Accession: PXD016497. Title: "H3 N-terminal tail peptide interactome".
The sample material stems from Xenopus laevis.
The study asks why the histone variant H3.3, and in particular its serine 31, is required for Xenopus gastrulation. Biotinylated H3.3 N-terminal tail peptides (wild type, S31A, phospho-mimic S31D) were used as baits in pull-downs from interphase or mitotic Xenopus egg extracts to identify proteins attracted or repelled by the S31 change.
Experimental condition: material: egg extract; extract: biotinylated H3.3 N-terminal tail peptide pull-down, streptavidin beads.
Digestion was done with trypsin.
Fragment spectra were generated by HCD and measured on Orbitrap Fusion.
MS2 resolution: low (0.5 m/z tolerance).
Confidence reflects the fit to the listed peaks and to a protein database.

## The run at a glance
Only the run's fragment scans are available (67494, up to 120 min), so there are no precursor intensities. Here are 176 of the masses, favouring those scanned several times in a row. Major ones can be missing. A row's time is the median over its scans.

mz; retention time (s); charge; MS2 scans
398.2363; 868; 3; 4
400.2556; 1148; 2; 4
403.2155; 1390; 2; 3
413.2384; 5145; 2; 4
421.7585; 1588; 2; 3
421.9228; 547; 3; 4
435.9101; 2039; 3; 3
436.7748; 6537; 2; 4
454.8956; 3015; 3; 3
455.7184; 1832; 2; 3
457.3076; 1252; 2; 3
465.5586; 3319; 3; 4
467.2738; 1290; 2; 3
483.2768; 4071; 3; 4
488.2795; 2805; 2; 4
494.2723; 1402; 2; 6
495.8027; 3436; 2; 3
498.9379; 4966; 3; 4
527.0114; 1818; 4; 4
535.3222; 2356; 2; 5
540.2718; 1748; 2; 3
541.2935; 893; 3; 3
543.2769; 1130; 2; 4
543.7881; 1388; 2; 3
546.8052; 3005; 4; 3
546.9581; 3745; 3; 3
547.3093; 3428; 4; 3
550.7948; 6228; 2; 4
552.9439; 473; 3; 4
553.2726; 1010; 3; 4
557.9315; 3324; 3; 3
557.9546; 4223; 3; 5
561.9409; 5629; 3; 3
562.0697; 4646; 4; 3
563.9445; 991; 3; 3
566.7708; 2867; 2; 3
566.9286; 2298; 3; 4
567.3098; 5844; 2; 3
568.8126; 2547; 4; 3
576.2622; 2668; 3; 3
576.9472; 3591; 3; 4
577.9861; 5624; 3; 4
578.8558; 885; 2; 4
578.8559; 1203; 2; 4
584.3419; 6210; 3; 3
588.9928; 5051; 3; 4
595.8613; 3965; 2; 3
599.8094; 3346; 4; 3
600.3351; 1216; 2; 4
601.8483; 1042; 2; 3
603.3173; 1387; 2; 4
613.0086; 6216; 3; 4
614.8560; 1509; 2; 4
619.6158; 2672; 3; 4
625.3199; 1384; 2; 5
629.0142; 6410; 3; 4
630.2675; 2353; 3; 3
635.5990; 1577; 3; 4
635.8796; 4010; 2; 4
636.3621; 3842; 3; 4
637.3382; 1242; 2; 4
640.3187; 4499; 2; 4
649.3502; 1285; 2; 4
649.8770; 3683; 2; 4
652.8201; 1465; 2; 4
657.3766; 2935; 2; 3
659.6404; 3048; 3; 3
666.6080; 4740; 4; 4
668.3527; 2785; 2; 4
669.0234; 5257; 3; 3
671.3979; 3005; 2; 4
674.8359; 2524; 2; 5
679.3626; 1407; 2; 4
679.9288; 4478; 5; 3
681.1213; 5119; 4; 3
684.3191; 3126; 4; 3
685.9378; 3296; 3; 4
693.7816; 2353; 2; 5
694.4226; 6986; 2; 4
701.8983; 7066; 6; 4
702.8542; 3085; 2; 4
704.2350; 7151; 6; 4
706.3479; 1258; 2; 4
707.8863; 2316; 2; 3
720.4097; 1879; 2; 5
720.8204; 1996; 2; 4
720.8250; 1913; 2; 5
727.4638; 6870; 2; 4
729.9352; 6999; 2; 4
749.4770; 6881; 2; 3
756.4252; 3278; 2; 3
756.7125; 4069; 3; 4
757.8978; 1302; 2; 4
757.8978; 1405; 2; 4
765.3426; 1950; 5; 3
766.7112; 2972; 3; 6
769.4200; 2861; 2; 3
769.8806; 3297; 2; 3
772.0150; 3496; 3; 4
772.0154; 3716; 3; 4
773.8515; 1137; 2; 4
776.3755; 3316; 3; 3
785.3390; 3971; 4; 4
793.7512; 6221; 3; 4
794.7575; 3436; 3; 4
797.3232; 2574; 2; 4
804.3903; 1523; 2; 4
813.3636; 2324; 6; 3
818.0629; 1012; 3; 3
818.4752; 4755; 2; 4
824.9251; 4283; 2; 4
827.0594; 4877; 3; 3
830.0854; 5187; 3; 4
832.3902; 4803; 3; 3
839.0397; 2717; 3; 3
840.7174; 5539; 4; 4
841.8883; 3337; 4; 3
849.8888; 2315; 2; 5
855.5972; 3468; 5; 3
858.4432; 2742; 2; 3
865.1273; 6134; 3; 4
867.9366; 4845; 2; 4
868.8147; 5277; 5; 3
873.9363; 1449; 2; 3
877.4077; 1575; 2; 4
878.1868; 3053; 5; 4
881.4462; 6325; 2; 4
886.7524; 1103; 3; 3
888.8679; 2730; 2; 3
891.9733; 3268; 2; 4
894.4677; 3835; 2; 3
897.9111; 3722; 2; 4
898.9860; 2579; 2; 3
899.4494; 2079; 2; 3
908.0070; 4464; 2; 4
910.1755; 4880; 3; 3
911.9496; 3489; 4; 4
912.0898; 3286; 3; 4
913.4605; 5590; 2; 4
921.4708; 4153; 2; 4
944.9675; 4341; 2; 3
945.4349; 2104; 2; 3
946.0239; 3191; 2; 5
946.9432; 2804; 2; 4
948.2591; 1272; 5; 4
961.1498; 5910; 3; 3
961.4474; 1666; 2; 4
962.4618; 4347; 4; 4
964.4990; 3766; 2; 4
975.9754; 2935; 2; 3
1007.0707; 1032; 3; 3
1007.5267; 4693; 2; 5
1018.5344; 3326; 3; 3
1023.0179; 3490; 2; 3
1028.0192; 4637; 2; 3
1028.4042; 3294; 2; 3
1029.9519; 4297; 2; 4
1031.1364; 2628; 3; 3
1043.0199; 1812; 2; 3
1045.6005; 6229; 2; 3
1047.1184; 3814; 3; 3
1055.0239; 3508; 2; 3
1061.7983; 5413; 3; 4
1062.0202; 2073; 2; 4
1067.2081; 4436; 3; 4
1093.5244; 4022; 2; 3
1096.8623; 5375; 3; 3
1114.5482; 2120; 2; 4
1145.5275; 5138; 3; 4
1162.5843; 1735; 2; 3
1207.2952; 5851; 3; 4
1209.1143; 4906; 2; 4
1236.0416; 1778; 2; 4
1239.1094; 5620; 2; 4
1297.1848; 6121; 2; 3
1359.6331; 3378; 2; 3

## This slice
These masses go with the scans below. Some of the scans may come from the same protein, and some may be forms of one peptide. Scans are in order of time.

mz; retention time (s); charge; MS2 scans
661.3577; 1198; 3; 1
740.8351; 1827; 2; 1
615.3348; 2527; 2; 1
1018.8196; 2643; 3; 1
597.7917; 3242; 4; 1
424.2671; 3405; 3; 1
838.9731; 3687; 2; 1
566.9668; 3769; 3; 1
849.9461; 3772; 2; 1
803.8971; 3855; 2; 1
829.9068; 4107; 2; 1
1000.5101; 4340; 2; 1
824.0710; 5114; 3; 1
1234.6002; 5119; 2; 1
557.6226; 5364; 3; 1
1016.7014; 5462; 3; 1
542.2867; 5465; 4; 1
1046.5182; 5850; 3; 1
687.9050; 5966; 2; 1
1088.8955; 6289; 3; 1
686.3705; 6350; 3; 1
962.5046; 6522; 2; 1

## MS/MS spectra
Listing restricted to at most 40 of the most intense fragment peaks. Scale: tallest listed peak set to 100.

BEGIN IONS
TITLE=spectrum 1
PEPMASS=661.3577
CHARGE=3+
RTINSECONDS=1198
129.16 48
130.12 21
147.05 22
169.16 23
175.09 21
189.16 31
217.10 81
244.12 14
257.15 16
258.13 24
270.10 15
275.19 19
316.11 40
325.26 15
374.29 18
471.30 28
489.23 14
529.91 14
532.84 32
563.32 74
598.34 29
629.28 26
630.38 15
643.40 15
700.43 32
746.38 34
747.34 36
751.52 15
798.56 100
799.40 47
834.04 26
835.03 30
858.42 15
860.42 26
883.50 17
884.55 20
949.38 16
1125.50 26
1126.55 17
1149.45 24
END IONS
Candidate: SEVAPVTSRPTSEVAPVQK
ID confidence: almost certain, 99%
From: Phosphatase and actin regulator 4 (phactr4.L, A0A8J0UB60)
Annotated peaks: 798.56: y15++; 217.10: b2; 563.32: b11++; 129.16: y1-H2O; 316.11: b3; 747.34: b15-H2O++; 532.84: y15+++; 700.43: y13++; 189.16: a2; 471.30: y4; 1125.50: b11; 834.04: y16++; 258.13: y2-NH3; 147.05: y1; 275.19: y2; 374.29: y3; 1126.55: b11 isotope; 883.50: y17++; 257.15: y2-H2O

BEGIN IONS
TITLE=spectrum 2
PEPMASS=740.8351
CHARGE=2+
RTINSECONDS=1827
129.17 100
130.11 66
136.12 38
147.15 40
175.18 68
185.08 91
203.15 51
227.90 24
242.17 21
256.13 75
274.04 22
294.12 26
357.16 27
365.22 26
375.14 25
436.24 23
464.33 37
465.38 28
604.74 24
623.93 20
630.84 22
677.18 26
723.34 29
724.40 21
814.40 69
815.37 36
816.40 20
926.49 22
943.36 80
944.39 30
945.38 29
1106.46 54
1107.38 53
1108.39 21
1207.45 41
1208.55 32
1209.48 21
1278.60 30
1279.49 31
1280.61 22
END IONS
Candidate: TTATYESCSTAAFK
ID confidence: almost certain, 99%
From: Carnitine O-palmitoyltransferase 2, mitochondrial (cpt2, Q7ZXE1)
Annotated peaks: 129.17: y1-H2O; 185.08: b2-H2O; 943.36: y9; 256.13: b3-H2O; 814.40: y8; 175.18: a2; 1106.46: y10; 203.15: b2; 1207.45: y11; 147.15: y1; 136.12: imm(Y); 815.37: y8 isotope; 1208.55: y11 isotope; 1278.60: y12; 357.16: b4-H2O; 294.12: y2; 365.22: y3; 375.14: b4; 604.74: y11++; 436.24: y4; 274.04: b3; 926.49: y9-NH3 or b9-H2O; 630.84: y12-H2O++

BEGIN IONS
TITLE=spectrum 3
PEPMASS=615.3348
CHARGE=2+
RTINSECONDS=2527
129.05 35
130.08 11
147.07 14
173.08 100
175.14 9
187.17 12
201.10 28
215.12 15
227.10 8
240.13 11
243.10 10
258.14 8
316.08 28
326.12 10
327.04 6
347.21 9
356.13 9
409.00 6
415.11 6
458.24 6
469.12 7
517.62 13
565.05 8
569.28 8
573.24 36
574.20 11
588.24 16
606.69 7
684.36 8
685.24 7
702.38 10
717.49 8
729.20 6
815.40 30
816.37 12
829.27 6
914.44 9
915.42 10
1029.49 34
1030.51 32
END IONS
Candidate: TVDVLEPEVTK
ID confidence: almost certain, 99%
From: Cytoplasmic FMR1-interacting protein (XELAEV_18013025mg, A0A974DRC7)
Annotated peaks: 173.08: a2; 573.24: y5; 129.05: y1-H2O; 1029.49: y9; 815.40: y7; 316.08: b3; 201.10: b2; 147.07: y1; 816.37: y7 isotope; 574.20: y5 isotope; 702.38: y6; 914.44: y8; 347.21: y3; 565.05: y10++; 684.36: y6-H2O; 458.24: y4-H2O; 415.11: b4

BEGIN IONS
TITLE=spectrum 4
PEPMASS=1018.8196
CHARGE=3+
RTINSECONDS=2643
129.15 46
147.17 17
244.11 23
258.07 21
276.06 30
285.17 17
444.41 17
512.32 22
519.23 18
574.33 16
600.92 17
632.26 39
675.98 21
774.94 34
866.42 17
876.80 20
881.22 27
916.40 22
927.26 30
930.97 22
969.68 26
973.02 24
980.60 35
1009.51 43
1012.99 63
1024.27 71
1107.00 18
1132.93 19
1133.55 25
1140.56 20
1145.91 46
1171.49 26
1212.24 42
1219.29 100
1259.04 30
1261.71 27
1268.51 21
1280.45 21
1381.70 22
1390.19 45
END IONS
Candidate: FQNEVFKDSTQRPAISPESCSAPVDSSK
ID confidence: highly likely, 90%
From: Carnitine O-palmitoyltransferase 2, mitochondrial (cpt2, Q7ZXE1)
Annotated peaks: 1219.29: y23++; 1024.27: y20++; 1012.99: prec-H2O+++; 129.15: y1-H2O; 1145.91: y22++; 1390.19: y26++; 1212.24: b22++; 632.26: y6; 980.60: y19++ or y10; 927.26: y26+++; 276.06: b2; 881.22: b15++; 916.40: b16-NH3++ or b16-H2O++; 1268.51: y24++; 258.07: b2-H2O; 1132.93: b20++; 519.23: b4; 147.17: y1; 866.42: y17++

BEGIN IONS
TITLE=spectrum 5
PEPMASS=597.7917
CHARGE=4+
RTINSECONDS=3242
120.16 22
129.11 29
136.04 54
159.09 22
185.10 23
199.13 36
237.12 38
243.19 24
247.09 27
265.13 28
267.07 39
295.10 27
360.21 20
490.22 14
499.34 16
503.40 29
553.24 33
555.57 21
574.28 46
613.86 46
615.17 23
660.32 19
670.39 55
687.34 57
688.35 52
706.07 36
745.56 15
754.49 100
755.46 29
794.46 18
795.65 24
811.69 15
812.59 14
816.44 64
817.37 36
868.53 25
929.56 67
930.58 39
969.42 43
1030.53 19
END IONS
Candidate: FFEEVNDPALNDSLHRVEEK
ID confidence: almost certain, 99%
From: Very long-chain specific acyl-CoA dehydrogenase, mitochondrial (acadvl.L, A0A1L8H4A9)
Annotated peaks: 754.49: y13++; 687.34: b12-H2O++; 670.39: y11++; 613.86: y10++; 267.07: a2; 706.07: y12++; 553.24: b4; 129.11: y1-H2O; 503.40: y13+++; 295.10: b2; 120.16: imm(F); 660.32: y5; 499.34: y8++; 811.69: y14++; 745.56: y13-H2O++

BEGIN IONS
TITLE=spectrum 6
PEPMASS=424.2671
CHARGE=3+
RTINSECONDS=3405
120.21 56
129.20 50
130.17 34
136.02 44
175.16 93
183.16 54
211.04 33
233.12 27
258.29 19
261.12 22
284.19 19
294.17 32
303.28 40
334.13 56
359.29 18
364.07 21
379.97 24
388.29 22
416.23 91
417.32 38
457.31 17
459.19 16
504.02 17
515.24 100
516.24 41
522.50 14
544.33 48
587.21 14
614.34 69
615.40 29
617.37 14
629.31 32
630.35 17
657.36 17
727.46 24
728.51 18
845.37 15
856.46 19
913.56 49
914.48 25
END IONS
Candidate: PLFGEIVVIKR
ID confidence: almost certain, 99%
From: Marker of proliferation Ki-67 S homeolog (mki67.S, Q08BU2)
Annotated peaks: 515.24: y4; 175.16: y1; 416.23: y3; 614.34: y5; 120.21: imm(F); 183.16: a2; 913.56: y8; 544.33: b5; 516.24: y4 isotope; 303.28: y2; 211.04: b2; 615.40: y5 isotope; 914.48: y8 isotope; 727.46: y6; 364.07: y6++; 856.46: y7; 258.29: y4++; 657.36: b6; 457.31: y8++; 587.21: y10++

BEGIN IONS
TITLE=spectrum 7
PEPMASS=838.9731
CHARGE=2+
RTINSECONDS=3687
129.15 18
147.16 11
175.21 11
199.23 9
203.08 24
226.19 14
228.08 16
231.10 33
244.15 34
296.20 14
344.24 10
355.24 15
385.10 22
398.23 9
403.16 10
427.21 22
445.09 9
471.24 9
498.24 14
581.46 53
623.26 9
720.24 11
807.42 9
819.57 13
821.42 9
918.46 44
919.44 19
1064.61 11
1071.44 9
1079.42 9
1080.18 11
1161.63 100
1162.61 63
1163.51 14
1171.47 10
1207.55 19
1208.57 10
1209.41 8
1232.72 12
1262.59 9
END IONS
Candidate: MVITAPPVTNNPVVPK
ID confidence: highly likely, 90%
From: Transcription initiation factor TFIID subunit 8 (taf8, Q7ZYA2)
Annotated peaks: 1161.63: y11; 1162.61: y11 isotope; 581.46: y11++; 244.15: y2; 231.10: b2; 203.08: a2; 427.21: b4-H2O; 129.15: y1-H2O; 498.24: b5-H2O; 226.19: y2-H2O; 1232.72: y12; 147.16: y1; 1064.61: y10; 344.24: b3

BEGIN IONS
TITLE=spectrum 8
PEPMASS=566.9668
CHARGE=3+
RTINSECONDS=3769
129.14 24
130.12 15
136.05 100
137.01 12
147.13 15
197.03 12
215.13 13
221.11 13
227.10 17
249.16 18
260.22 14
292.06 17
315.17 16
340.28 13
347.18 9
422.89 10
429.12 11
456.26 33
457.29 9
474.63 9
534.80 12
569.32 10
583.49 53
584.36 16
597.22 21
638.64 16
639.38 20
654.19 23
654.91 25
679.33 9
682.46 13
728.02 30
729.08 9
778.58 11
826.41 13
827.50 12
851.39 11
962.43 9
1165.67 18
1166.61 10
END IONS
Candidate: AGYLEPEIFHLNPAK
ID confidence: almost certain, 99%
From: Carnitine O-palmitoyltransferase 2, mitochondrial (cpt2, Q7ZXE1)
Annotated peaks: 136.05: imm(Y); 583.49: y10++; 129.14: b2 or y1-H2O; 1165.67: y10; 292.06: b3; 315.17: y3; 147.13: y1; 340.28: y6++; 826.41: y7; 215.13: y4++; 534.80: y9++; 429.12: y4; 1166.61: y10 isotope; 679.33: y6

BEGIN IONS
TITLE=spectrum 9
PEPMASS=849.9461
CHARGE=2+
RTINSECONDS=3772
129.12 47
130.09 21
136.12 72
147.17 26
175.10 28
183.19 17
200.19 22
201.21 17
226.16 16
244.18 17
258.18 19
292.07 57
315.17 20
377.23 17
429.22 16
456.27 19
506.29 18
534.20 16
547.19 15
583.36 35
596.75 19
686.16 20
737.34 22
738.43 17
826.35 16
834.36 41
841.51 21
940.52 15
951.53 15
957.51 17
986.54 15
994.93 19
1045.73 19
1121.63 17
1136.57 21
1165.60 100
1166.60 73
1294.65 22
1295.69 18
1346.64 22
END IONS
The same neutral mass as scan 8, at another charge and at about the same time. Shared peaks include scan 8's b3, y1, y3, y4, y7, y10 and y10++.
Candidate: AGYLEPEIFHLNPAK
ID confidence: almost certain, 99%
From: Carnitine O-palmitoyltransferase 2, mitochondrial (cpt2, Q7ZXE1)
Annotated peaks: 1165.60: y10; 1166.60: y10 isotope; 136.12: imm(Y); 292.07: b3; 129.12: b2 or y1-H2O; 583.36: y10++; 147.17: y1; 200.19: y2-H2O; 1294.65: y11; 315.17: y3; 1295.69: y11 isotope; 506.29: a5; 377.23: a4; 826.35: y7; 534.20: b5; 429.22: y4

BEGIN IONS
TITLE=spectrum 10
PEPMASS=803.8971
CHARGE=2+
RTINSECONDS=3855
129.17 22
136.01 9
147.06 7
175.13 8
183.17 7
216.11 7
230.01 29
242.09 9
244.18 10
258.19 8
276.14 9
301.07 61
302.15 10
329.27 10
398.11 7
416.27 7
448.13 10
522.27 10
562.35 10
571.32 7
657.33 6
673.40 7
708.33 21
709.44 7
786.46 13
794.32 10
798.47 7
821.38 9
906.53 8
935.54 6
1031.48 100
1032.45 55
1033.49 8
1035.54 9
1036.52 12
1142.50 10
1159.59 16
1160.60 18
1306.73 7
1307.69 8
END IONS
Candidate: NDAFQPLIGESYPR
ID confidence: almost certain, 99%
From: 5,6-dihydroxyindole-2-carboxylic acid oxidase (tyrp1.L, Q7ZYE8)
Annotated peaks: 1031.48: y9; 301.07: b3; 1032.45: y9 isotope; 230.01: b2; 708.33: y6; 1159.59: y10; 786.46: b7; 522.27: y4; 448.13: b4; 1142.50: y10-NH3; 136.01: imm(Y); 821.38: y7; 175.13: y1; 1306.73: y11; 673.40: b6; 709.44: y6 isotope; 571.32: y10-H2O++

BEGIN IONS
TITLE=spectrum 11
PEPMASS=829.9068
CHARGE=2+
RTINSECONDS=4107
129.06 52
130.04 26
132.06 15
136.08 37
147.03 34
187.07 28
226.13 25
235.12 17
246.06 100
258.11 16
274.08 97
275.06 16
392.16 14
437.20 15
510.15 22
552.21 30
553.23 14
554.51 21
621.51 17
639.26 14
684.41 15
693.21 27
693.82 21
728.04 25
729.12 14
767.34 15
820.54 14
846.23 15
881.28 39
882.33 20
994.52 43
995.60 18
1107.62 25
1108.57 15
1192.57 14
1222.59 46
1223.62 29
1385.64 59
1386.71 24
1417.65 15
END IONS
Candidate: SWYDILNKESFEK
ID confidence: almost certain, 99%
From: FACT complex subunit SPT16 (supt16h, Q9W603)
Annotated peaks: 246.06: a2; 274.08: b2; 1385.64: y11; 129.06: y1-H2O; 1222.59: y10; 994.52: y8; 881.28: y7; 136.08: imm(Y); 147.03: y1; 552.21: b4; 1223.62: y10 isotope; 693.21: y11++; 1107.62: y9; 1386.71: y11 isotope; 510.15: y4; 554.51: y9++; 882.33: y7 isotope; 995.60: y8 isotope; 258.11: y2-H2O; 437.20: b3; 767.34: y6; 684.41: y11-H2O++; 1108.57: y9 isotope; 553.23: b4 isotope; 639.26: y5

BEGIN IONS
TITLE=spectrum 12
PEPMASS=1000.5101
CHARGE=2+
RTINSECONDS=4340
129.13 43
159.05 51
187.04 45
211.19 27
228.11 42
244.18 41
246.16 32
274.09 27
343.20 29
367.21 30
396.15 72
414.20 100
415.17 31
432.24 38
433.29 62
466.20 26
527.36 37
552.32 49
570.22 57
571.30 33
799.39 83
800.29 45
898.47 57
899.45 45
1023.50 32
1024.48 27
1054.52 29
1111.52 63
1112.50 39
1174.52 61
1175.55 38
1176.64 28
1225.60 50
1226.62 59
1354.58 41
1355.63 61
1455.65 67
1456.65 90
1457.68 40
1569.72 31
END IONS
Candidate: SVSSALTENGGVVTQHPLGF
ID confidence: almost certain, 99%
From: Very long-chain specific acyl-CoA dehydrogenase, mitochondrial (acadvl.L, A0A1L8H4A9)
Annotated peaks: 414.20: b5-H2O; 799.39: y7; 1455.65: y14; 1111.52: y11; 433.29: y4; 898.47: y8; 570.22: y5; 159.05: a2; 1225.60: y12; 552.32: y5-H2O; 187.04: b2; 800.29: y7 isotope; 1354.58: y13; 1112.50: y11 isotope; 432.24: b5; 246.16: a3; 415.17: b5-H2O isotope; 1054.52: y10; 343.20: b4-H2O; 274.09: b3

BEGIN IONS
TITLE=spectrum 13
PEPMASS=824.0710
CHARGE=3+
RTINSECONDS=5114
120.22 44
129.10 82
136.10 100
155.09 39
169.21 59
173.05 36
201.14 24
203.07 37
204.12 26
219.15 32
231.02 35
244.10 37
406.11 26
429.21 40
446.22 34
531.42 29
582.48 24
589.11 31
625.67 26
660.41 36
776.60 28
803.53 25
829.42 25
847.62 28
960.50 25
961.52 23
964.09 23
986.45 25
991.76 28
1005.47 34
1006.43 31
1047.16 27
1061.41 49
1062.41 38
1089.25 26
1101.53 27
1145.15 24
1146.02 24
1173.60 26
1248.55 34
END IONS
Candidate: LASGETIAAFCLTEPTSGSDAASIR at M+2
ID confidence: more likely than not, 75%
Could also be: none of these (less likely, 25%)
From: Very long-chain specific acyl-CoA dehydrogenase, mitochondrial (acadvl.L, A0A1L8H4A9), if the peptide is right
Annotated peaks: 1061.41: y11; 120.22: imm(F); 1062.41: y11 isotope; 244.10: a3; 446.22: y4; 589.11: b12++; 531.42: y11++; 776.60: y8; 803.53: b16++

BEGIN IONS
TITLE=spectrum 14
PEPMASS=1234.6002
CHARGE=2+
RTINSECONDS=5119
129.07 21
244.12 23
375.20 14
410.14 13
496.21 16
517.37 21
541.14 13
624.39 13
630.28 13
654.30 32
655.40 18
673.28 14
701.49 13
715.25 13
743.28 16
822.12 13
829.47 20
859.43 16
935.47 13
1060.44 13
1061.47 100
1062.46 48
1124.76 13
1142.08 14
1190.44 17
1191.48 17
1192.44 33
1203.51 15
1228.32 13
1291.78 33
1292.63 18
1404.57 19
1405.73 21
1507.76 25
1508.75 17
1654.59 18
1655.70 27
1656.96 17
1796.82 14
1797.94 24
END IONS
Candidate: LASGETIAAFCLTEPTSGSDAASIR
ID confidence: highly likely, 90%
From: Very long-chain specific acyl-CoA dehydrogenase, mitochondrial (acadvl.L, A0A1L8H4A9)
Annotated peaks: 1061.47: y11; 1062.46: y11 isotope; 1291.78: y13; 654.30: b7-H2O; 1507.76: y15; 244.12: a3; 517.37: y5; 1404.57: y14; 1654.59: y16; 1292.63: y13 isotope; 1190.44: y12; 1508.75: y15 isotope; 743.28: b8; 375.20: y3; 1796.82: y18; 541.14: b6-H2O; 715.25: a8

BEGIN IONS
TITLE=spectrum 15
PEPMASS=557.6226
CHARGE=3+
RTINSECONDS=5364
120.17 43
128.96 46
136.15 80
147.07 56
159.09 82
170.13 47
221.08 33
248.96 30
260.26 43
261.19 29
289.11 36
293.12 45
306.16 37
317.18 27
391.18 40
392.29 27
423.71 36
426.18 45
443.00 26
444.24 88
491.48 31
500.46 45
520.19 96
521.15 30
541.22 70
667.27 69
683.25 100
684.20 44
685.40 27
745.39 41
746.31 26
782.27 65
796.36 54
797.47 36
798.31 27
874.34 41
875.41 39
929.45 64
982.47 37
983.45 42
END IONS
Candidate: KDLSPFGELYEMLK at M+1
ID confidence: almost certain, 99%
From: Marker of proliferation Ki-67 S homeolog (mki67.S, Q08BU2)
Annotated peaks: 683.25: y5; 520.19: y4; 444.24: b4; 136.15: imm(Y); 541.22: b5; 147.07: y1; 796.36: y6; 426.18: b4-H2O; 684.20: y5 isotope; 260.26: y2; 120.17: imm(F); 874.34: b8; 745.39: b7; 391.18: y3; 982.47: y8; 797.47: y6 isotope; 521.15: y4 isotope; 746.31: b7 isotope

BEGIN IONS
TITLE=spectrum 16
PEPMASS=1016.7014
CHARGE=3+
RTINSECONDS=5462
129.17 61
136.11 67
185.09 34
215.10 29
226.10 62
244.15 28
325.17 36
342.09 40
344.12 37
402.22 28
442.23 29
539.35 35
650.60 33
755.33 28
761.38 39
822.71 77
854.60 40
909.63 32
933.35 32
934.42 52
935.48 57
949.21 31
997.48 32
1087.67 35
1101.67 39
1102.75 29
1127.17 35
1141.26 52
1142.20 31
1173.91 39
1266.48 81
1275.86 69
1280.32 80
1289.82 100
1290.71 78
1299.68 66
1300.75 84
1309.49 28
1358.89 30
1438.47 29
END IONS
Candidate: no reliable match

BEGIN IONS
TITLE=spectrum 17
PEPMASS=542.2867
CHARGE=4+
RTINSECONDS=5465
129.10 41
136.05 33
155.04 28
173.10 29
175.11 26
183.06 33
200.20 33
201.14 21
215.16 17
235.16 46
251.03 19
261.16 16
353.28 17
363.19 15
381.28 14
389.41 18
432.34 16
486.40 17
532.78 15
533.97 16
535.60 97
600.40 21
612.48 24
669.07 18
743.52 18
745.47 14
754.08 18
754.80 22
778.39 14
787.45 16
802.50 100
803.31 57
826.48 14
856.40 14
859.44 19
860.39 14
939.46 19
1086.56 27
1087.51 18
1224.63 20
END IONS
Candidate: AQYSIPGILHFLQHEWAR
ID confidence: almost certain, 99%
From: Striatin (strn.S, A0A8J0VAK5)
Annotated peaks: 802.50: y13++; 535.60: y13+++; 200.20: b2; 183.06: b2-NH3; 136.05: imm(Y); 1086.56: y8; 175.11: y1; 612.48: y9++; 939.46: y7; 1087.51: y8 isotope; 754.08: y12++; 669.07: y10++; 432.34: y3; 363.19: b3; 826.48: y6

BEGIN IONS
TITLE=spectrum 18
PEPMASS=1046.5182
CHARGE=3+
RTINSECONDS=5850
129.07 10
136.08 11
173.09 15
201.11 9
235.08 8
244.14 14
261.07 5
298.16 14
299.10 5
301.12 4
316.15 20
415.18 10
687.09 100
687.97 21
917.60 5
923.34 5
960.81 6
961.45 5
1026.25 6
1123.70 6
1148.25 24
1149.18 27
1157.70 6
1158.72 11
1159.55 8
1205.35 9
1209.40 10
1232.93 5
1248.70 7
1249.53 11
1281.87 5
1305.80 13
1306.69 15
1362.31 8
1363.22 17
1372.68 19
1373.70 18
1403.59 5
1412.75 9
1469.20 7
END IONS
Candidate: DSIVLNSNPFMSFTPDPRPEYNSQLIR
ID confidence: highly likely, 90%
From: Carnitine O-palmitoyltransferase 2, mitochondrial (cpt2, Q7ZXE1)
Annotated peaks: 687.09: y11++; 1148.25: y19++; 316.15: b3; 1372.68: y11; 1373.70: y11 isotope; 298.16: b3-H2O; 136.08: imm(Y); 415.18: b4; 1205.35: y20++; 201.11: y3++; 1362.31: y23++; 1248.70: y21++; 960.81: y16++; 1026.25: y17++

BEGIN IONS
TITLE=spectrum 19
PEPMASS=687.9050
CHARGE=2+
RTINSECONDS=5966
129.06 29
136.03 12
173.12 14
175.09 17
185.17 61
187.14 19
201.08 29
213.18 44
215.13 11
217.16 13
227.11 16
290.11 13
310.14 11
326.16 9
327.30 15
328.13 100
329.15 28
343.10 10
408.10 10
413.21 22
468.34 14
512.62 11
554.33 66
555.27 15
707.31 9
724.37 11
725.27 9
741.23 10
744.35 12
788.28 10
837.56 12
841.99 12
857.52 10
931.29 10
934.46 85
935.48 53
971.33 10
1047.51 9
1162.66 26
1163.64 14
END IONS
Candidate: LVDIPLGLPFYK
ID confidence: almost certain, 99%
From: E3 ubiquitin-protein ligase (XELAEV_18027913mg, A0A974CYG7)
Annotated peaks: 328.13: b3; 934.46: y8; 554.33: y4; 185.17: a2; 935.48: y8 isotope; 213.18: b2; 129.06: y1-H2O; 1162.66: y10; 413.21: a4; 555.27: y4 isotope; 1163.64: y10 isotope; 136.03: imm(Y); 837.56: y7; 310.14: y2 or b3-H2O; 724.37: y6; 1047.51: y9 or b10-H2O

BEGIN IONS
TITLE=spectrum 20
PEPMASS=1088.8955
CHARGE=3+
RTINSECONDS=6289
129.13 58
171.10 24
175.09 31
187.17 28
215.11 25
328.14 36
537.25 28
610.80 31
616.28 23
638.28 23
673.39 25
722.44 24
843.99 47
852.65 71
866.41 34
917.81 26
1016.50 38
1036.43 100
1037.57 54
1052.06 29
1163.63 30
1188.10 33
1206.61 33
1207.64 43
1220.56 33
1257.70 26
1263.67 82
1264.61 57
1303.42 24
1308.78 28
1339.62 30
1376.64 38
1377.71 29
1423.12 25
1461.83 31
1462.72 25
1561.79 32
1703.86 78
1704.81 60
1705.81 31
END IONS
Candidate: TLDGLKEMGAFGLQVPTELGGLGLNNTQYAR at M+1
ID confidence: highly likely, 85%
Could also be: TLDGLKEMGAFGLQ(deam)VPTELGGLGLNNTQYAR (less likely, 5%)
From: Very long-chain specific acyl-CoA dehydrogenase, mitochondrial (acadvl.L, A0A1L8H4A9)
Annotated peaks, assuming the first: 1036.43: y9; 1263.67: y12; 1703.86: y16; 852.65: y16++; 1704.81: y16 isotope; 1264.61: y12 isotope; 1037.57: y9 isotope; 1016.50: b10; 1376.64: y13; 866.41: y7; 1206.61: y11; 1220.56: b12; 175.09: y1; 610.80: b12++; 1461.83: b14; 1163.63: b11; 1377.71: y13 isotope; 187.17: a2; 537.25: y4; 215.11: b2; 1462.72: b14 isotope; 722.44: b14-H2O++; 638.28: y5

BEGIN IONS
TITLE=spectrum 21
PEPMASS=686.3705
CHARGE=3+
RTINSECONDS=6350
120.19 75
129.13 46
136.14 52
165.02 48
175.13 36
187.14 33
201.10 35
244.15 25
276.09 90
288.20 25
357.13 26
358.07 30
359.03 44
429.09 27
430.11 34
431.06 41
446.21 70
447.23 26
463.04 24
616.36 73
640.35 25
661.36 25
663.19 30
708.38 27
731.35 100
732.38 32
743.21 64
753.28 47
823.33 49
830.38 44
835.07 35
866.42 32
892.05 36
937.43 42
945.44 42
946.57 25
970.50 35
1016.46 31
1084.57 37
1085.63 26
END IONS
Candidate: FQILNDEIFAILDKYSK
ID confidence: almost certain, 99%
From: Cytoplasmic FMR1-interacting protein (XELAEV_18013025mg, A0A974DRC7)
Annotated peaks: 731.35: b6; 276.09: b2; 120.19: imm(F); 616.36: b5; 136.14: imm(Y); 753.28: y6; 129.13: y1-H2O; 937.43: y8; 1084.57: y9; 835.07: y14++; 866.42: y7; 732.38: b6 isotope; 1085.63: y9 isotope; 640.35: y5

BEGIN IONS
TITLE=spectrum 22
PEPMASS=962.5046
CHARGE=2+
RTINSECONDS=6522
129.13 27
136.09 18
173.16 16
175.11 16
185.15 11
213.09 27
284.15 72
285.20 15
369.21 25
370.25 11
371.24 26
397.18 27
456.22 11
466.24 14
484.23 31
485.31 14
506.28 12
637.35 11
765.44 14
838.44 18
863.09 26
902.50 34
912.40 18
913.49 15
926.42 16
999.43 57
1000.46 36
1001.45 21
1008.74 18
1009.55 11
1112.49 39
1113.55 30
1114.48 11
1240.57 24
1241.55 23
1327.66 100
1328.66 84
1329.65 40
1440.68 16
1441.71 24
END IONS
Candidate: LSPDAISQLSFQMAFLR
ID confidence: almost certain, 99%
From: Carnitine O-palmitoyltransferase 2, mitochondrial (cpt2, Q7ZXE1)
Annotated peaks: 1327.66: y11; 1328.66: y11 isotope; 999.43: y8; 1112.49: y9; 1000.46: y8 isotope; 484.23: b5; 1113.55: y9 isotope; 1240.57: y10; 1241.55: y10 isotope; 912.40: y7; 173.16: a2; 175.11: y1; 1440.68: y12; 466.24: b5-H2O; 765.44: y6; 506.28: y4; 456.22: a5; 637.35: y5

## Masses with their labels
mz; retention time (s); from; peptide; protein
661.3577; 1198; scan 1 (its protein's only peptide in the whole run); SEVAPVTSRPTSEVAPVQK; phactr4.L (rests on one peptide)
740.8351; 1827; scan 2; TTATYESCSTAAFK; cpt2
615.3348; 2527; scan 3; TVDVLEPEVTK; Cytoplasmic FMR1-interacting protein (A0A974DRC7)
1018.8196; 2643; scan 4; FQNEVFKDSTQRPAISPESCSAPVDSSK; cpt2
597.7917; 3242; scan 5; FFEEVNDPALNDSLHRVEEK; acadvl.L
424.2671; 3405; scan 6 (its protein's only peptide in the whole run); PLFGEIVVIKR; mki67.S (rests on one peptide)
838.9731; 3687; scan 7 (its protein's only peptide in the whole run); MVITAPPVTNNPVVPK; taf8 (rests on one peptide)
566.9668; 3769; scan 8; AGYLEPEIFHLNPAK; cpt2
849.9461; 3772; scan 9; AGYLEPEIFHLNPAK; cpt2
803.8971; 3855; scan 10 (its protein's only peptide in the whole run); NDAFQPLIGESYPR; tyrp1.L (rests on one peptide)
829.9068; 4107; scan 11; SWYDILNKESFEK; supt16h
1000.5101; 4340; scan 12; SVSSALTENGGVVTQHPLGF; acadvl.L
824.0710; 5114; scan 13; LASGETIAAFCLTEPTSGSDAASIR at M+2 (uncertain); acadvl.L, if the peptide is right
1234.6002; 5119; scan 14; LASGETIAAFCLTEPTSGSDAASIR; acadvl.L
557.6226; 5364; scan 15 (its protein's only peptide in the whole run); KDLSPFGELYEMLK at M+1; mki67.S (rests on one peptide)
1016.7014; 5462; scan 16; not assigned; -
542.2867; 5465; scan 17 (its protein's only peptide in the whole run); AQYSIPGILHFLQHEWAR; strn.S (rests on one peptide)
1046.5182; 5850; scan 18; DSIVLNSNPFMSFTPDPRPEYNSQLIR; cpt2
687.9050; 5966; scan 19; LVDIPLGLPFYK; E3 ubiquitin-protein ligase (A0A974CYG7)
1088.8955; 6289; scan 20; TLDGLKEMGAFGLQVPTELGGLGLNNTQYAR at M+1; acadvl.L
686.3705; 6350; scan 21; FQILNDEIFAILDKYSK; Cytoplasmic FMR1-interacting protein (A0A974DRC7)
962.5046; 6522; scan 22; LSPDAISQLSFQMAFLR; cpt2

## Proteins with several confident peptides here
- Scans 2, 4, 8, 9, 18 and 22: 5 peptides of Carnitine O-palmitoyltransferase 2, mitochondrial (cpt2, Q7ZXE1). These scans cover residues 127-153, 170-184, 385-412, 463-479 and 484-497 of its 659 residues.
- Scans 3 and 21: 2 peptides of Cytoplasmic FMR1-interacting protein (XELAEV_18013025mg, A0A974DRC7). These scans cover residues 111-121 and 1211-1227 of its 1253 residues.
- Scans 5, 12, 14 and 20: 4 peptides of Very long-chain specific acyl-CoA dehydrogenase, mitochondrial (acadvl.L, A0A1L8H4A9). These scans cover residues 96-146, 189-213 and 619-638 of its 638 residues. Scan 13 may belong here too.
- Scans 6 and 15: 2 peptides of Marker of proliferation Ki-67 S homeolog (mki67.S, Q08BU2). These scans cover residues 2-12 and 165-178 of its 2510 residues.